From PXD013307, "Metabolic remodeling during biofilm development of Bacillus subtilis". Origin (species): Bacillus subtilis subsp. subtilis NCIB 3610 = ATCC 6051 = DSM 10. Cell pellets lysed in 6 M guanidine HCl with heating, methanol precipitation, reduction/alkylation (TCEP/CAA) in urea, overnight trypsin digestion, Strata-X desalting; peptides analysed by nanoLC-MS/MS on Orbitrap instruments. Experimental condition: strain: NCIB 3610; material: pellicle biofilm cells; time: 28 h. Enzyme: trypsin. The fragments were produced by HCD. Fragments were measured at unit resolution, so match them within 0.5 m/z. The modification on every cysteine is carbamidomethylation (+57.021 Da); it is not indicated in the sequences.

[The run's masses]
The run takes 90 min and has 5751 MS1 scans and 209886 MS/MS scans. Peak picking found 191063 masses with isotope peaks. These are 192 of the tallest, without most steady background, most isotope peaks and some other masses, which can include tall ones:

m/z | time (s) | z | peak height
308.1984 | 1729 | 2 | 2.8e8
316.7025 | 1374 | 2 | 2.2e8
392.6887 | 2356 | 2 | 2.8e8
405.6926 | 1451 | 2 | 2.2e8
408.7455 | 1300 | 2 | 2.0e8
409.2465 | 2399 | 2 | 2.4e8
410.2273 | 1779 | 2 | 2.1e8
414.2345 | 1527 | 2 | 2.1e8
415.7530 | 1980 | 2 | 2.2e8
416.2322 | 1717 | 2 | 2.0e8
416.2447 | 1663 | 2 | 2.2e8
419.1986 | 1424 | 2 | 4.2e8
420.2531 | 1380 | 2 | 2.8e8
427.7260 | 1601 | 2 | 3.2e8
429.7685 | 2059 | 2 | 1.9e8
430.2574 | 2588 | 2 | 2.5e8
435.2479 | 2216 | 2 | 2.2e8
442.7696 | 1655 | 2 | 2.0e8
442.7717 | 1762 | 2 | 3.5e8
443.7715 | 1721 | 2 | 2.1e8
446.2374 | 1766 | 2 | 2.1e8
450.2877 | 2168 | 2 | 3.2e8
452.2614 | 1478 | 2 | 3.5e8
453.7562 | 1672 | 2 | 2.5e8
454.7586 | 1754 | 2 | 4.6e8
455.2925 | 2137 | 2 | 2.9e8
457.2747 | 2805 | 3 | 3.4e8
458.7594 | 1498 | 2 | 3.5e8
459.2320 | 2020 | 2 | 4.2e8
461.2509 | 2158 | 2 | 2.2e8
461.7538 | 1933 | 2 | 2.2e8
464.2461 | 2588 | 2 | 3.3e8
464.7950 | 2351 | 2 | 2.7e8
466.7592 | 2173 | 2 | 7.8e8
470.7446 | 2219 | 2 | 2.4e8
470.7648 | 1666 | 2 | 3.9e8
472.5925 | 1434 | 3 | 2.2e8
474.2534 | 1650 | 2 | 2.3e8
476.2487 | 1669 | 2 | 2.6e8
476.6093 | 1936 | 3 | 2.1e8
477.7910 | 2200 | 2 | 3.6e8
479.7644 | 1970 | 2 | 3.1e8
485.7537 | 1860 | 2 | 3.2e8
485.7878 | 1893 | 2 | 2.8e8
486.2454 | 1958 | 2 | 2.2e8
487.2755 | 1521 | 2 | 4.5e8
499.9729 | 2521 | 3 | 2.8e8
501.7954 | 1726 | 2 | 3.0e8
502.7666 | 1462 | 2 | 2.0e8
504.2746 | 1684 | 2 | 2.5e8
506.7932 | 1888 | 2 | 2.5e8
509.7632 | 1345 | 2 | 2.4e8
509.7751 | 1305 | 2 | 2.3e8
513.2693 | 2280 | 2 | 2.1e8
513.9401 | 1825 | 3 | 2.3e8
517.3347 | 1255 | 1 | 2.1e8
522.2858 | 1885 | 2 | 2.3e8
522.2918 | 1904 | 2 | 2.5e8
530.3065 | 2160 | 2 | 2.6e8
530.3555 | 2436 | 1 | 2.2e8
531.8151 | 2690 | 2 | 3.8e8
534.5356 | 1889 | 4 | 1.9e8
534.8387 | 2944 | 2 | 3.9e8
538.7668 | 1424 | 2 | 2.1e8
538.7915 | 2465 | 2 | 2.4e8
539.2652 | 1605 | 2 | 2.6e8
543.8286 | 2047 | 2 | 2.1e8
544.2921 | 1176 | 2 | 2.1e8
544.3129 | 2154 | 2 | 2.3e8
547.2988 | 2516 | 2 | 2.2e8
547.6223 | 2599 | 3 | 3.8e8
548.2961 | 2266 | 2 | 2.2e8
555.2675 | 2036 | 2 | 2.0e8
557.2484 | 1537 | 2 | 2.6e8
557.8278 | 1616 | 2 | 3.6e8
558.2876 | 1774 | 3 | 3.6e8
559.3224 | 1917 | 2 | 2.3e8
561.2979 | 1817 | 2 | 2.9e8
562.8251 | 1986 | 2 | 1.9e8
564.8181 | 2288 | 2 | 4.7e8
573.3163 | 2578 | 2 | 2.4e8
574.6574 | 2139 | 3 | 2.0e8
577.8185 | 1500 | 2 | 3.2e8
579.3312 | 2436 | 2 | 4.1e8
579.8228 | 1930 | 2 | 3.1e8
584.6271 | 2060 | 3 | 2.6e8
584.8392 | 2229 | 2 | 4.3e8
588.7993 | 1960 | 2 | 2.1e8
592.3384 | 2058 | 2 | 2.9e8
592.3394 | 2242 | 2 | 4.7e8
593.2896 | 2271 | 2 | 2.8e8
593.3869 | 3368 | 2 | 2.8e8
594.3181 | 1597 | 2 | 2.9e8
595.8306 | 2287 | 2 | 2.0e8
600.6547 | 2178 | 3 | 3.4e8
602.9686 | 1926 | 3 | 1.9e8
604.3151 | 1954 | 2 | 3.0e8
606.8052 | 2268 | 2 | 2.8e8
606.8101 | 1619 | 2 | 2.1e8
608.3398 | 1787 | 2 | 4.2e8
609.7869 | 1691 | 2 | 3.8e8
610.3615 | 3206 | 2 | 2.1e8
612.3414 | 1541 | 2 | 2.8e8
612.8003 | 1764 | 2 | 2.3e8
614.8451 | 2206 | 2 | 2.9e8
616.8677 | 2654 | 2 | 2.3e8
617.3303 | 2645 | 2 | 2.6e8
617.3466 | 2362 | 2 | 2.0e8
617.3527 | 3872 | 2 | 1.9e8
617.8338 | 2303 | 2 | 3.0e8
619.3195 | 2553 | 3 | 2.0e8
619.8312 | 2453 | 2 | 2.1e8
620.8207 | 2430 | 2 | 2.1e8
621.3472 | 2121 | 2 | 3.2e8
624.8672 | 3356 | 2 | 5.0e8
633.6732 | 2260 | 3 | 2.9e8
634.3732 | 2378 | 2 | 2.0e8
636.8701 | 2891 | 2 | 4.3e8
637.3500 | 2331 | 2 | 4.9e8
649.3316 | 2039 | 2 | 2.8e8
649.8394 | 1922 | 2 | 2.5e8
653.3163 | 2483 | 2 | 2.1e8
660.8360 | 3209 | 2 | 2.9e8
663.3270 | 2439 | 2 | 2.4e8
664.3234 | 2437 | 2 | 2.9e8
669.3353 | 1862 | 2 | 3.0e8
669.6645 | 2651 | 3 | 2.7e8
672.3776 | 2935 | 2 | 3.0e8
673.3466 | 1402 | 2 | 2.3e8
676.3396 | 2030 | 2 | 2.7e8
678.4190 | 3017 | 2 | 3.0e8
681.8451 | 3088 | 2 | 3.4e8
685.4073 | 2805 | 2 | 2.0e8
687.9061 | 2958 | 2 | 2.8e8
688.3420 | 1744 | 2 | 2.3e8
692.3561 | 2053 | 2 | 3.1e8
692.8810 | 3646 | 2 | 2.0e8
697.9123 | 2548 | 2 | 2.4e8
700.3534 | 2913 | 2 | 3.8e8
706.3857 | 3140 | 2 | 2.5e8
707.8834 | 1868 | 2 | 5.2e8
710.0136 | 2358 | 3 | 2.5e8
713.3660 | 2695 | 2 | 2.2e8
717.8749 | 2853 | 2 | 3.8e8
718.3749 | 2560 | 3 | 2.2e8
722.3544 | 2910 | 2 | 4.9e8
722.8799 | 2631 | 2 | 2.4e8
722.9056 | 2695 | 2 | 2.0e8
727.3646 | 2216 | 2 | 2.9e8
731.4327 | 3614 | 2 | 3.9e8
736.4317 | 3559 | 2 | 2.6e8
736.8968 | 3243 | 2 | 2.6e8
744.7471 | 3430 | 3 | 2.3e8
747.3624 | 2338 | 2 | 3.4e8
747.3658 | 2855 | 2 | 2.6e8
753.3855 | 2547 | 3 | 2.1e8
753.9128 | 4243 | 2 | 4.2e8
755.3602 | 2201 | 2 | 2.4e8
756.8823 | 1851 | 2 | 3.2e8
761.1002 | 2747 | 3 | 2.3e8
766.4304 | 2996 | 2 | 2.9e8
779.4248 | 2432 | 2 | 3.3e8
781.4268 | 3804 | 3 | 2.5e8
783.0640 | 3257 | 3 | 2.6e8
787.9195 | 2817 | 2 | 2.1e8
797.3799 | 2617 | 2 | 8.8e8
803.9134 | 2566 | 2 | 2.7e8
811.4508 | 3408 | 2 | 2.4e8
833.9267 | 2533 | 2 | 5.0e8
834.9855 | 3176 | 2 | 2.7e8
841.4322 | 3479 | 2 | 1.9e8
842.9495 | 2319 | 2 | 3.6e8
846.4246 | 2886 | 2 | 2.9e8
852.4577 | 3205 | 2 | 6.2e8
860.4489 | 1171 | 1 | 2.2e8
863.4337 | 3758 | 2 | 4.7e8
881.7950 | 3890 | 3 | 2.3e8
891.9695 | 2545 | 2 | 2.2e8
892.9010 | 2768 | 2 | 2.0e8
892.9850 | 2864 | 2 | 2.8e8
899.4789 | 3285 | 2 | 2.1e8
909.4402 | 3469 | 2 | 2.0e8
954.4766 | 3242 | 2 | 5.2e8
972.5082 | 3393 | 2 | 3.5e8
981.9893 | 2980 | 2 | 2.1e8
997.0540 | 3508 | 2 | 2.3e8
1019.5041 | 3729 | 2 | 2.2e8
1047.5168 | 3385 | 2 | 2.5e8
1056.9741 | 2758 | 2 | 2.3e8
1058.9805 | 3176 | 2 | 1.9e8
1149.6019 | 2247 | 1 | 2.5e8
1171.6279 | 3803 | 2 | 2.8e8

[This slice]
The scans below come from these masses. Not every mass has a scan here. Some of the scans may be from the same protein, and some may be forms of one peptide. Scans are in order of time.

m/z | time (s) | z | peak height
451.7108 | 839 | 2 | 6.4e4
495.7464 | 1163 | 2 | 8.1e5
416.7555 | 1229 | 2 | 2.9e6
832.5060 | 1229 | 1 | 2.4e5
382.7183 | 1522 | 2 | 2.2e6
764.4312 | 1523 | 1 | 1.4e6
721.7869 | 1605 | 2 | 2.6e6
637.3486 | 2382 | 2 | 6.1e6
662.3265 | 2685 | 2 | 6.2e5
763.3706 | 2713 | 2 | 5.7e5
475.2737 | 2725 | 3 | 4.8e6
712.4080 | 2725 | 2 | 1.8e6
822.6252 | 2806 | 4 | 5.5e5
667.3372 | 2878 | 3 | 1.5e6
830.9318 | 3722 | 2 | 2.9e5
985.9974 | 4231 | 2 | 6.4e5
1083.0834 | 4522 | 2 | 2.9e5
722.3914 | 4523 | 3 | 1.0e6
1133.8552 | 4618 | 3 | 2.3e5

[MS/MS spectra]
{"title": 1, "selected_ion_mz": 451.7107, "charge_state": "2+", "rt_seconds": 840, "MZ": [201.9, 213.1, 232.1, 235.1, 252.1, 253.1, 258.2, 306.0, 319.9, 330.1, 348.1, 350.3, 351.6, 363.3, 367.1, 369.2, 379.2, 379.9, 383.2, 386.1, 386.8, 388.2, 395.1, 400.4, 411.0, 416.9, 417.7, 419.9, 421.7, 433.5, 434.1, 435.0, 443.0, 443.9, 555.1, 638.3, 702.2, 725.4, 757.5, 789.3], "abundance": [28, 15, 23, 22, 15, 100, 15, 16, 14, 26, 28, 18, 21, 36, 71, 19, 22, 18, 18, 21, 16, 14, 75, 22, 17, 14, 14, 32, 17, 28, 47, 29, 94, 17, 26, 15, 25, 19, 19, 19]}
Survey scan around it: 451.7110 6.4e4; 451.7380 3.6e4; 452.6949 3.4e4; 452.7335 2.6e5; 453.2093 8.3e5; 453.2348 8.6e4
Interpreted peaks: 232.1 (y2 +GR), 369.2 (y3 +H), 702.2 (y6 +M(+15.99)EG), 351.6 (y6(2+)), 789.3 (y7 +S), 395.1 (y7(2+)), 348.1 (b3 +ISM(+15.99)), 330.1 (b3-18), 443.0 (precursor-18(2+))
Sequence: ISM(+15.99)EGHGR
Match confidence: 0.85

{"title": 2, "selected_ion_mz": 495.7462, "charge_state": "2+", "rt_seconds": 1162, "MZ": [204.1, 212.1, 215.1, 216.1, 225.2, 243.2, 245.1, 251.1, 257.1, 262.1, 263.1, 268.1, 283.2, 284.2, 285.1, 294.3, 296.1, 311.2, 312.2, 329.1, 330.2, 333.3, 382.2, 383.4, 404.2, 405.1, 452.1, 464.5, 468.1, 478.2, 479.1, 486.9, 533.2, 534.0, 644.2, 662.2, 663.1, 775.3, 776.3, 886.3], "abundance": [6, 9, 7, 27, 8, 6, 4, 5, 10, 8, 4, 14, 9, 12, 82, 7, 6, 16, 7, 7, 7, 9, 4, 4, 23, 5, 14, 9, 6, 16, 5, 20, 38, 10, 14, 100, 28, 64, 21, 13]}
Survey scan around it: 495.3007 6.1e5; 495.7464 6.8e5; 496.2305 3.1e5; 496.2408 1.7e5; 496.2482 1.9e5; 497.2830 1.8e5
Interpreted peaks: 262.1 (y2 +SR), 333.3 (y3 +A), 404.2 (y4 +A), 533.2 (y5 +E), 662.2 (y6 +E), 775.3 (y7 +I), 216.1 (b2 +NT), 329.1 (b3 +I), 245.1 (y2-17), 644.2 (y6-18), 311.2 (b3-18), 486.9 (precursor-18(2+)), 405.1 (y4 M+1), 534.0 (y5 M+1), 663.1 (y6 M+1), 776.3 (y7 M+1)
Sequence: NTIEEAASR
Match confidence: 0.99

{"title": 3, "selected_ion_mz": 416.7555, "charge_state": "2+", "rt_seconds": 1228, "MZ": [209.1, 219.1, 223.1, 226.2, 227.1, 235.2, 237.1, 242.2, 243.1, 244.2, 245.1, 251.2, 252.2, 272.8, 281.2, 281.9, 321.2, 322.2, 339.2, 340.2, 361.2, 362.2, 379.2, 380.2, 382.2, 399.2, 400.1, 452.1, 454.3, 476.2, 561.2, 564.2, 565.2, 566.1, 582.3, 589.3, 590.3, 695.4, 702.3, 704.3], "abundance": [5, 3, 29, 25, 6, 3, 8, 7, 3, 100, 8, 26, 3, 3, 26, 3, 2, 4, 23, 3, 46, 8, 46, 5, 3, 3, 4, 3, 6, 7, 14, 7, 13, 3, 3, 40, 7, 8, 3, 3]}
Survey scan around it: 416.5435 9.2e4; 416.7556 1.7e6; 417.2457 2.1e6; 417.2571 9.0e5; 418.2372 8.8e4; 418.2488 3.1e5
Interpreted peaks: 244.2 (y2 +PK), 454.3 (y4 +PI), 582.3 (y5 +Q), 695.4 (y6 +I), 251.2 (b2 +HI), 379.2 (b3 +Q), 476.2 (b4 +P), 589.3 (b5 +I), 226.2 (y2-18), 339.2 (y3-18), 361.2 (b3-18), 223.1 (a2), 380.2 (b3 M+1), 590.3 (b5 M+1)
Sequence: HIQPIPK
Match confidence: 0.99

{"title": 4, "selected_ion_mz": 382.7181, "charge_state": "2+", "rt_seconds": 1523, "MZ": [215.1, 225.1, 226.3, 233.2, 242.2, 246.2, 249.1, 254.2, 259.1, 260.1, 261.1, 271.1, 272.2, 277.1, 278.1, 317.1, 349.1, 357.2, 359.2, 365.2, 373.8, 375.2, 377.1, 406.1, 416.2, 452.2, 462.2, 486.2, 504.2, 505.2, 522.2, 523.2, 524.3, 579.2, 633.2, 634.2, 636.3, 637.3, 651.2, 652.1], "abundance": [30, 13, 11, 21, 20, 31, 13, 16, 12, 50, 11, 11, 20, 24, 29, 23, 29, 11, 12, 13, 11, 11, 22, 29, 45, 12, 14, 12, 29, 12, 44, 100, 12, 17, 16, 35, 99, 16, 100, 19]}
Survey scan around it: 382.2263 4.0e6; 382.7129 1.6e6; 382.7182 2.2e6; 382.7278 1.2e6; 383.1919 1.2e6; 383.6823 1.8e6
Interpreted peaks: 260.1 (y2 +LK), 359.2 (y3 +V), 416.2 (y4 +G), 579.2 (y5 +Y), 636.3 (y6 +G), 349.1 (b4), 406.1 (b5 +G), 373.8 (precursor-18(2+)), 637.3 (y6 M+1)
Sequence: GAGYGVLK
Match confidence: 0.85

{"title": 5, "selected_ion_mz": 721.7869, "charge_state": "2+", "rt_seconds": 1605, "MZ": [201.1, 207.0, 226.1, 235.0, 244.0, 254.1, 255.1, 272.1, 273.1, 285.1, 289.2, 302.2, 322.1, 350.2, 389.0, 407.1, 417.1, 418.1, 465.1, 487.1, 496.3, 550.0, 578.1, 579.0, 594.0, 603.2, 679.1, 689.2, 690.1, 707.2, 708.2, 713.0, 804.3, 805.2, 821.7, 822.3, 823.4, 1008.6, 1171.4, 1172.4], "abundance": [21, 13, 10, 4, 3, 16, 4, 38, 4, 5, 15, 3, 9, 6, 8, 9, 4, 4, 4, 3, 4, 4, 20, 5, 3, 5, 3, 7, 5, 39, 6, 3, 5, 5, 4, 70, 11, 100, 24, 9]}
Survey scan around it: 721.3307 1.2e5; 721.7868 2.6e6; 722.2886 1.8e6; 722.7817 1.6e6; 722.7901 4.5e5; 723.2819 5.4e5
Interpreted peaks: 289.2 (y2 +NR), 418.1 (y3 +E), 707.2 (y5 +EC), 822.3 (y6 +D), 1008.6 (y7 +W), 1171.4 (y8 +Y), 201.1 (b2 +EA), 272.1 (b3 +A), 804.3 (y6-18), 805.2 (y6-17), 254.1 (b3-18), 417.1 (b4-18), 603.2 (b5-18), 244.0 (a3), 407.1 (a4), 713.0 (precursor-18(2+)), 708.2 (y5 M+1), 823.4 (y6 M+1), 1172.4 (y8 M+1)
Sequence: EAAYWDECENR
Match confidence: 0.99

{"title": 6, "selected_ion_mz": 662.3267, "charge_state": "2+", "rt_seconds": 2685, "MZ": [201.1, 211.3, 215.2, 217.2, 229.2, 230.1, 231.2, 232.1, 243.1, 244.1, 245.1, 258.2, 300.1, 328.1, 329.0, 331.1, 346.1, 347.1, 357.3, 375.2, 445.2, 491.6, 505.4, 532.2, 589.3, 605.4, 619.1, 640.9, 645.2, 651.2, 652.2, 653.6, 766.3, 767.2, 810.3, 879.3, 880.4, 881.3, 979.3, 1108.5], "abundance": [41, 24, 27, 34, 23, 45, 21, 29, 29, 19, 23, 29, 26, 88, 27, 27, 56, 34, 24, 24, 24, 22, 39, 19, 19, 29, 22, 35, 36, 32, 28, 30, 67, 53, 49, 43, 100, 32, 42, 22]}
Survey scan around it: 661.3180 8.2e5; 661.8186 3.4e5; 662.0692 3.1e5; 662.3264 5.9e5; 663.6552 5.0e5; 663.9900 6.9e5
Interpreted peaks: 375.2 (y3 +LSR), 651.2 (y5 +FE), 766.3 (y6 +D), 879.3 (y7 +I), 217.2 (b2 +DT), 346.1 (b3 +E), 445.2 (b4 +V), 245.1 (y2-17), 357.3 (y3-18), 328.1 (b3-18), 653.6 (precursor-18(2+))
Sequence: DTEVIDFELSR
Match confidence: 0.99

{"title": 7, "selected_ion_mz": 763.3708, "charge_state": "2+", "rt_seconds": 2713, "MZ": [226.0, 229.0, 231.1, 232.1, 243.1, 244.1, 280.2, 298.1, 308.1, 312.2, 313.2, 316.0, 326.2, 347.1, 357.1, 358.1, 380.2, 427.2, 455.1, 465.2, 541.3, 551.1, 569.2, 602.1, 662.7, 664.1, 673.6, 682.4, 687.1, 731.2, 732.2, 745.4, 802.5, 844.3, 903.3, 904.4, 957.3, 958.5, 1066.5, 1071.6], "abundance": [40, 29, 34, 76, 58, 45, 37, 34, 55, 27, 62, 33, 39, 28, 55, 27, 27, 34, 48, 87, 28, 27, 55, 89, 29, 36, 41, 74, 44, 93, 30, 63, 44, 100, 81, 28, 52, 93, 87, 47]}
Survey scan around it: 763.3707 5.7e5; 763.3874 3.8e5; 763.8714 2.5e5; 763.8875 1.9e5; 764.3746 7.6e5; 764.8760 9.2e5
Interpreted peaks: 465.2 (y4), 602.1 (y5 +H), 731.2 (y6 +E), 844.3 (y7 +I), 957.3 (y8 +I), 1071.6 (y9 +N), 326.2 (b3 +(-17.03)-QTL), 455.1 (b4 +E), 569.2 (b5 +N), 682.4 (b6 +I), 308.1 (b3-18), 551.1 (b5-18), 298.1 (a3), 427.2 (a4), 541.3 (a5), 732.2 (y6 M+1)
Sequence: (-17.03)-QTLENIIEHCTGK
Match confidence: 0.99

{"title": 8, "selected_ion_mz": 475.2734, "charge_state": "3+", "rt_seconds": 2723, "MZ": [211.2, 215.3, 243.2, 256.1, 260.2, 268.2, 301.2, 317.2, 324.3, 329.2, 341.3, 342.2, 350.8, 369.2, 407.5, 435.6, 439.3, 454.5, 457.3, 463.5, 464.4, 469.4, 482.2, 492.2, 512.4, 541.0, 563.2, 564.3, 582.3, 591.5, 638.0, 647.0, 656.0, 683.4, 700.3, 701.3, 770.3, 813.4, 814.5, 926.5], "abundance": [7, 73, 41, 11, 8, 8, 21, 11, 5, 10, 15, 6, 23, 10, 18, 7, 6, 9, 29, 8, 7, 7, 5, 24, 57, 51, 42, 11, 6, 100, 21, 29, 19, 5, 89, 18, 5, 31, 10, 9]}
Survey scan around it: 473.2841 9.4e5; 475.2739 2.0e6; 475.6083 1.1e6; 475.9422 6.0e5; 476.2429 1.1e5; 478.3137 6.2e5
Interpreted peaks: 492.2 (y4), 563.2 (y5 +A), 700.3 (y6 +H), 350.8 (y6(2+)), 813.4 (y7 +L), 407.5 (y7(2+)), 926.5 (y8 +L), 512.4 (y9(2+) +P), 541.0 (y10(2+) +G), 591.5 (y11(2+) +T), 656.0 (y12(2+) +E), 243.2 (b2 +LE), 582.3 (y11-18(2+)), 647.0 (y12-18(2+)), 469.4 (precursor-18(3+)), 564.3 (y5 M+1), 701.3 (y6 M+1), 814.5 (y7 M+1)
Sequence: LETGPLLHAGLFR
Match confidence: 0.99

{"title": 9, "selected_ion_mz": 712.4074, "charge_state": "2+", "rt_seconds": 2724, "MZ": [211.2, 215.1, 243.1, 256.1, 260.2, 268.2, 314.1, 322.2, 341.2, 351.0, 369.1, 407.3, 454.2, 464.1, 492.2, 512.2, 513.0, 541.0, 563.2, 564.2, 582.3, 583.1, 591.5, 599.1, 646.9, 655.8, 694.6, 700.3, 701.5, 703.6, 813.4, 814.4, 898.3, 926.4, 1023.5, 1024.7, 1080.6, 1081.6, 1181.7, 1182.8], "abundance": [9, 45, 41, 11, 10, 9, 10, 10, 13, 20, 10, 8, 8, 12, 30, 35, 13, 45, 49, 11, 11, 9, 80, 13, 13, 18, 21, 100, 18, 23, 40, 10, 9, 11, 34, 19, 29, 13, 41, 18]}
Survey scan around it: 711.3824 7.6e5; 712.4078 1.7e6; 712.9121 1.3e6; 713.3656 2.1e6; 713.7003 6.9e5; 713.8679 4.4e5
Same neutral mass as scan 8, in a different charge state and at about the same time. Shared peaks include that scan's y6(2+), y7, y7(2+), y8, y9(2+), y10(2+), y11(2+) and y12(2+).
Interpreted peaks: 322.2 (y2 +FR), 492.2 (y4 +GL), 563.2 (y5 +A), 700.3 (y6 +H), 351.0 (y6(2+)), 813.4 (y7 +L), 407.3 (y7(2+)), 926.4 (y8 +L), 464.1 (y8(2+)), 1023.5 (y9 +P), 512.2 (y9(2+)), 1080.6 (y10 +G), 541.0 (y10(2+)), 1181.7 (y11 +T), 591.5 (y11(2+)), 655.8 (y12(2+) +E), 243.1 (b2 +LE), 582.3 (y11-18(2+)), 646.9 (y12-18(2+)), 215.1 (a2), 703.6 (precursor-18(2+)), 564.2 (y5 M+1), 701.5 (y6 M+1), 814.4 (y7 M+1), 1081.6 (y10 M+1), 1182.8 (y11 M+1)
Sequence: LETGPLLHAGLFR
Match confidence: 0.99

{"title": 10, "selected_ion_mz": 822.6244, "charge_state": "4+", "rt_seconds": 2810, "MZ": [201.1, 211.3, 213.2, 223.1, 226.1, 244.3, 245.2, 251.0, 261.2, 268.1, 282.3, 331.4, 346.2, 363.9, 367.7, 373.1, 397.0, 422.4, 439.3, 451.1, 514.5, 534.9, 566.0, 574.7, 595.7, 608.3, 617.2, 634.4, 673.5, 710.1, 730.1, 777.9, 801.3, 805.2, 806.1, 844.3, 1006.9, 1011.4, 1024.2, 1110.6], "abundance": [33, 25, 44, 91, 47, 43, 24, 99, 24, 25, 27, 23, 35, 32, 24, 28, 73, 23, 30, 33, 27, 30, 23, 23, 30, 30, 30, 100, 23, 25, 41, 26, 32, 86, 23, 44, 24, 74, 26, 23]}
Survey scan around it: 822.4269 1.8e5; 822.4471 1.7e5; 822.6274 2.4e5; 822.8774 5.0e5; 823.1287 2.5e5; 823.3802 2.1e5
Interpreted peaks: nothing assigned
Sequence: none found

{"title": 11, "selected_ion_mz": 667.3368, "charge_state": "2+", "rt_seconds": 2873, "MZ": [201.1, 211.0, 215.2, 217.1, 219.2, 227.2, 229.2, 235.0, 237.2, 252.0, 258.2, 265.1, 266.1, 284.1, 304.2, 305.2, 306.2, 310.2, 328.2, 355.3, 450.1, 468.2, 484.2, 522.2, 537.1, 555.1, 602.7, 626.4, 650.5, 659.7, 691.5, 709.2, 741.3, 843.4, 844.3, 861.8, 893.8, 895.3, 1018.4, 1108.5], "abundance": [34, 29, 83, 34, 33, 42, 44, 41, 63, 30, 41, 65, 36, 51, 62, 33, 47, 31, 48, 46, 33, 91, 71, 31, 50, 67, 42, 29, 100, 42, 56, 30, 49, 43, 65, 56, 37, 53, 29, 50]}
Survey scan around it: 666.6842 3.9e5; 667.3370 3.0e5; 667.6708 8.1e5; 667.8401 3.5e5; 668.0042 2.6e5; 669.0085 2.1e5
Interpreted peaks: 310.2 (y2 +YK), 227.2 (b2 +IL)
Sequence: ILFEDFSTAYK
Match confidence: 0.60

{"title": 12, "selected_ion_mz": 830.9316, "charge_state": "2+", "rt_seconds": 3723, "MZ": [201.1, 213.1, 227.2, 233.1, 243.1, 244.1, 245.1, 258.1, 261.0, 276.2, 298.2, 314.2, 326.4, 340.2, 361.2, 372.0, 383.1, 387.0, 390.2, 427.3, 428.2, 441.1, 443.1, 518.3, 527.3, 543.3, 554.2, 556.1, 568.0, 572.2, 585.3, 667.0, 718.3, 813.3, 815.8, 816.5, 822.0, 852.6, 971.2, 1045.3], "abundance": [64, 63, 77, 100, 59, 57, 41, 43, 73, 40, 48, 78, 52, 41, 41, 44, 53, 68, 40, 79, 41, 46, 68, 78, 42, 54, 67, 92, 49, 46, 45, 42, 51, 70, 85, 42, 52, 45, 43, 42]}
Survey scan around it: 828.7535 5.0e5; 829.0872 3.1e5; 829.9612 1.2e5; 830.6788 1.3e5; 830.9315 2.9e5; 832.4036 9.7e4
Interpreted peaks: nothing assigned
Sequence: no confident match

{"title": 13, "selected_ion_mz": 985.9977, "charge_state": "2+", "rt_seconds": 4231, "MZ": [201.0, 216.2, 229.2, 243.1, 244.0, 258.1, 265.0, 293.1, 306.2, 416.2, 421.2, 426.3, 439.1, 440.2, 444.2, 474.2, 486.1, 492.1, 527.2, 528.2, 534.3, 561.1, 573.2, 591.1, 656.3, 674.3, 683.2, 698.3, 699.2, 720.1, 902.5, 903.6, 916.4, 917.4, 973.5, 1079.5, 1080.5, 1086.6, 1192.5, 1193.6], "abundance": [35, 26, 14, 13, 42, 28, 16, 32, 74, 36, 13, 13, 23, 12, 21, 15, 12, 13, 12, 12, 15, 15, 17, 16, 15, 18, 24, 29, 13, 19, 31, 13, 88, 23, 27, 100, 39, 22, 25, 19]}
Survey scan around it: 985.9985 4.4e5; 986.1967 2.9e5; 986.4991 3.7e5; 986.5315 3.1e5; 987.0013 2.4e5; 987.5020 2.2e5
Interpreted peaks: 306.2 (y2 +MR), 421.2 (y3 +D), 534.3 (y4 +L), 720.1 (y5 +W), 916.4 (y7 +PV), 1079.5 (y8 +Y), 1192.5 (y9 +I), 201.0 (b2 +TV), 258.1 (b3 +G), 444.2 (b4 +W), 591.1 (b5 +F), 573.2 (b5-18), 674.3 (b6-18), 416.2 (a4), 917.4 (y7 M+1), 1080.5 (y8 M+1), 1193.6 (y9 M+1)
Sequence: TVGWFTSIYPVWLDMR
Match confidence: 0.99

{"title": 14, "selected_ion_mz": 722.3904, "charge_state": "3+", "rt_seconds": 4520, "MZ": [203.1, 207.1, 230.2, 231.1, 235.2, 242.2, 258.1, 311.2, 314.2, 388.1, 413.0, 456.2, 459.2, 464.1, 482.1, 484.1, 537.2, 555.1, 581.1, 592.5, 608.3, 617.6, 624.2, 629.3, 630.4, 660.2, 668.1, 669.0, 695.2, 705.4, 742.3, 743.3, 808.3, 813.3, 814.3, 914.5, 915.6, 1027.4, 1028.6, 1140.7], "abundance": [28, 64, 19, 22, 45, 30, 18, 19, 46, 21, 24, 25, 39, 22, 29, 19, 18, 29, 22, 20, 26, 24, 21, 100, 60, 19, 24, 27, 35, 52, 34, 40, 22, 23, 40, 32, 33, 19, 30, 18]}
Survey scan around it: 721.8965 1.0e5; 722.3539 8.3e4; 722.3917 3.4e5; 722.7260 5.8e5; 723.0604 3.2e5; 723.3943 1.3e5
Interpreted peaks: 388.1 (y3 +LQK), 459.2 (y4 +A), 230.2 (y4(2+)), 629.3 (y6 +GL), 742.3 (y7 +L), 813.3 (y8 +A), 914.5 (y9 +T), 1027.4 (y10 +L), 1140.7 (y11 +L), 235.2 (b2 +AY), 258.1 (y2-17), 207.1 (a2)
Sequence: AYSTEMNDILLTALGLALQK
Match confidence: 0.90

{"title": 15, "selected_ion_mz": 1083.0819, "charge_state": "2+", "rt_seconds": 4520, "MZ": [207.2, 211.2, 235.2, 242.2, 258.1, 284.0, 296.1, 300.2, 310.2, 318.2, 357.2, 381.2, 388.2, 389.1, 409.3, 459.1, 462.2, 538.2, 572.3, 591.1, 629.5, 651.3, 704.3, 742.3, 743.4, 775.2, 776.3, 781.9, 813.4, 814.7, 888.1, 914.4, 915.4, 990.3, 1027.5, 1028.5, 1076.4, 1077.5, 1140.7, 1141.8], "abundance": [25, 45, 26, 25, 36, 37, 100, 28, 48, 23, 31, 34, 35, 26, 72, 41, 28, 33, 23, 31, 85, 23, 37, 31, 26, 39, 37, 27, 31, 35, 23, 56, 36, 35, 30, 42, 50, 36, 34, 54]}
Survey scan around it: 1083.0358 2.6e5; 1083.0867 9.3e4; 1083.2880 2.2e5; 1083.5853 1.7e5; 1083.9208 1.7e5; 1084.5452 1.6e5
The same neutral mass as scan 14, at another charge and at about the same time. Shared peaks include that scan's y3, y4, y6, y7, y8, y9, y10 and y11.
Interpreted peaks: 388.2 (y3 +LQK), 459.1 (y4 +A), 572.3 (y5 +L), 629.5 (y6 +G), 742.3 (y7 +L), 813.4 (y8 +A), 914.4 (y9 +T), 1027.5 (y10 +L), 1140.7 (y11 +L), 235.2 (b2 +AY), 207.2 (a2), 915.4 (y9 M+1)
Sequence: AYSTEMNDILLTALGLALQK
Match confidence: 0.99

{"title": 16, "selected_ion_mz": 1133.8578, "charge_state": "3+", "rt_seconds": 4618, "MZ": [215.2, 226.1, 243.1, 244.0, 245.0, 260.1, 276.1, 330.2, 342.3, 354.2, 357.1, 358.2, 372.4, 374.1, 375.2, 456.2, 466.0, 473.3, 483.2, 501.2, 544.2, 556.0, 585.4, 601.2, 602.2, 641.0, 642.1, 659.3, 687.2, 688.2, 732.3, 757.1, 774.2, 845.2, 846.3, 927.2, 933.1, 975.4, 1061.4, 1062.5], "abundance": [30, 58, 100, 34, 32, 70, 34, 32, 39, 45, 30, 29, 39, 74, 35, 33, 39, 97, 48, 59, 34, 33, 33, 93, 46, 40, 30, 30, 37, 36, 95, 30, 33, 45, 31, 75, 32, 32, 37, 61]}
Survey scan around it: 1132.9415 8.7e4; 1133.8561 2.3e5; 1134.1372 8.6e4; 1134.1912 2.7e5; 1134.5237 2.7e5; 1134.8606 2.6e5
Interpreted peaks: 260.1 (y2 +KL), 374.1 (y3 +N), 473.3 (y4 +V), 544.2 (y5 +A), 601.2 (y6 +G), 732.3 (y7 +M), 1061.4 (y10 +SEI), 501.2 (b4), 687.2 (b5 +W), 774.2 (b6 +S), 845.2 (b7 +A), 357.1 (y3-17), 602.2 (y6 M+1), 846.3 (b7 M+1)
Sequence: ENQEWSASDFTDEDLTLDELSEIMGAVNKL
Match confidence: 0.90

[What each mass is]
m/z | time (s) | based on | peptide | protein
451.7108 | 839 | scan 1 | ISM(+15.99)EGHGR | ppsB
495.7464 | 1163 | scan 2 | NTIEEAASR | ppsB
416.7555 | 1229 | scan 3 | HIQPIPK | ppsB
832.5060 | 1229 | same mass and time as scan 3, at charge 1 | HIQPIPK | ppsB
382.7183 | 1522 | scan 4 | GAGYGVLK | ppsB
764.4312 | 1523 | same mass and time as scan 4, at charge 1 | GAGYGVLK | ppsB
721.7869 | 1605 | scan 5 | EAAYWDECENR | ppsB
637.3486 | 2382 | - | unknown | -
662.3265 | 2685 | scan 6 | DTEVIDFELSR | ppsB
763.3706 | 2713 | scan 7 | (-17.03)-QTLENIIEHCTGK | ppsB
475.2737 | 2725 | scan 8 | LETGPLLHAGLFR | ppsB
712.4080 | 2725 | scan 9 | LETGPLLHAGLFR | ppsB
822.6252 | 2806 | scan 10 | unknown | -
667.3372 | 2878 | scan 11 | ILFEDFSTAYK (uncertain) | ppsB, if the peptide is right
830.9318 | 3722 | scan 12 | unknown | -
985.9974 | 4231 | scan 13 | TVGWFTSIYPVWLDMR | ppsB
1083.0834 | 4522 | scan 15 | AYSTEMNDILLTALGLALQK | ppsB
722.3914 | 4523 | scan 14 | AYSTEMNDILLTALGLALQK | ppsB
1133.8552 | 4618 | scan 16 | ENQEWSASDFTDEDLTLDELSEIMGAVNKL | ppsB

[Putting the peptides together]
- Scans 1, 2, 3, 4, 5, 6, 7, 8, 9, 13, 14, 15 and 16: 11 peptides of Plipastatin synthase subunit B (ppsB, P39846). These scans cover residues 2184-2192, 2199-2211, 2280-2297, 2308-2318, 2331-2350, 2359-2366, 2378-2393, 2422-2429 and 2518-2560 of its 2560 residues. Scan 11 may belong here too.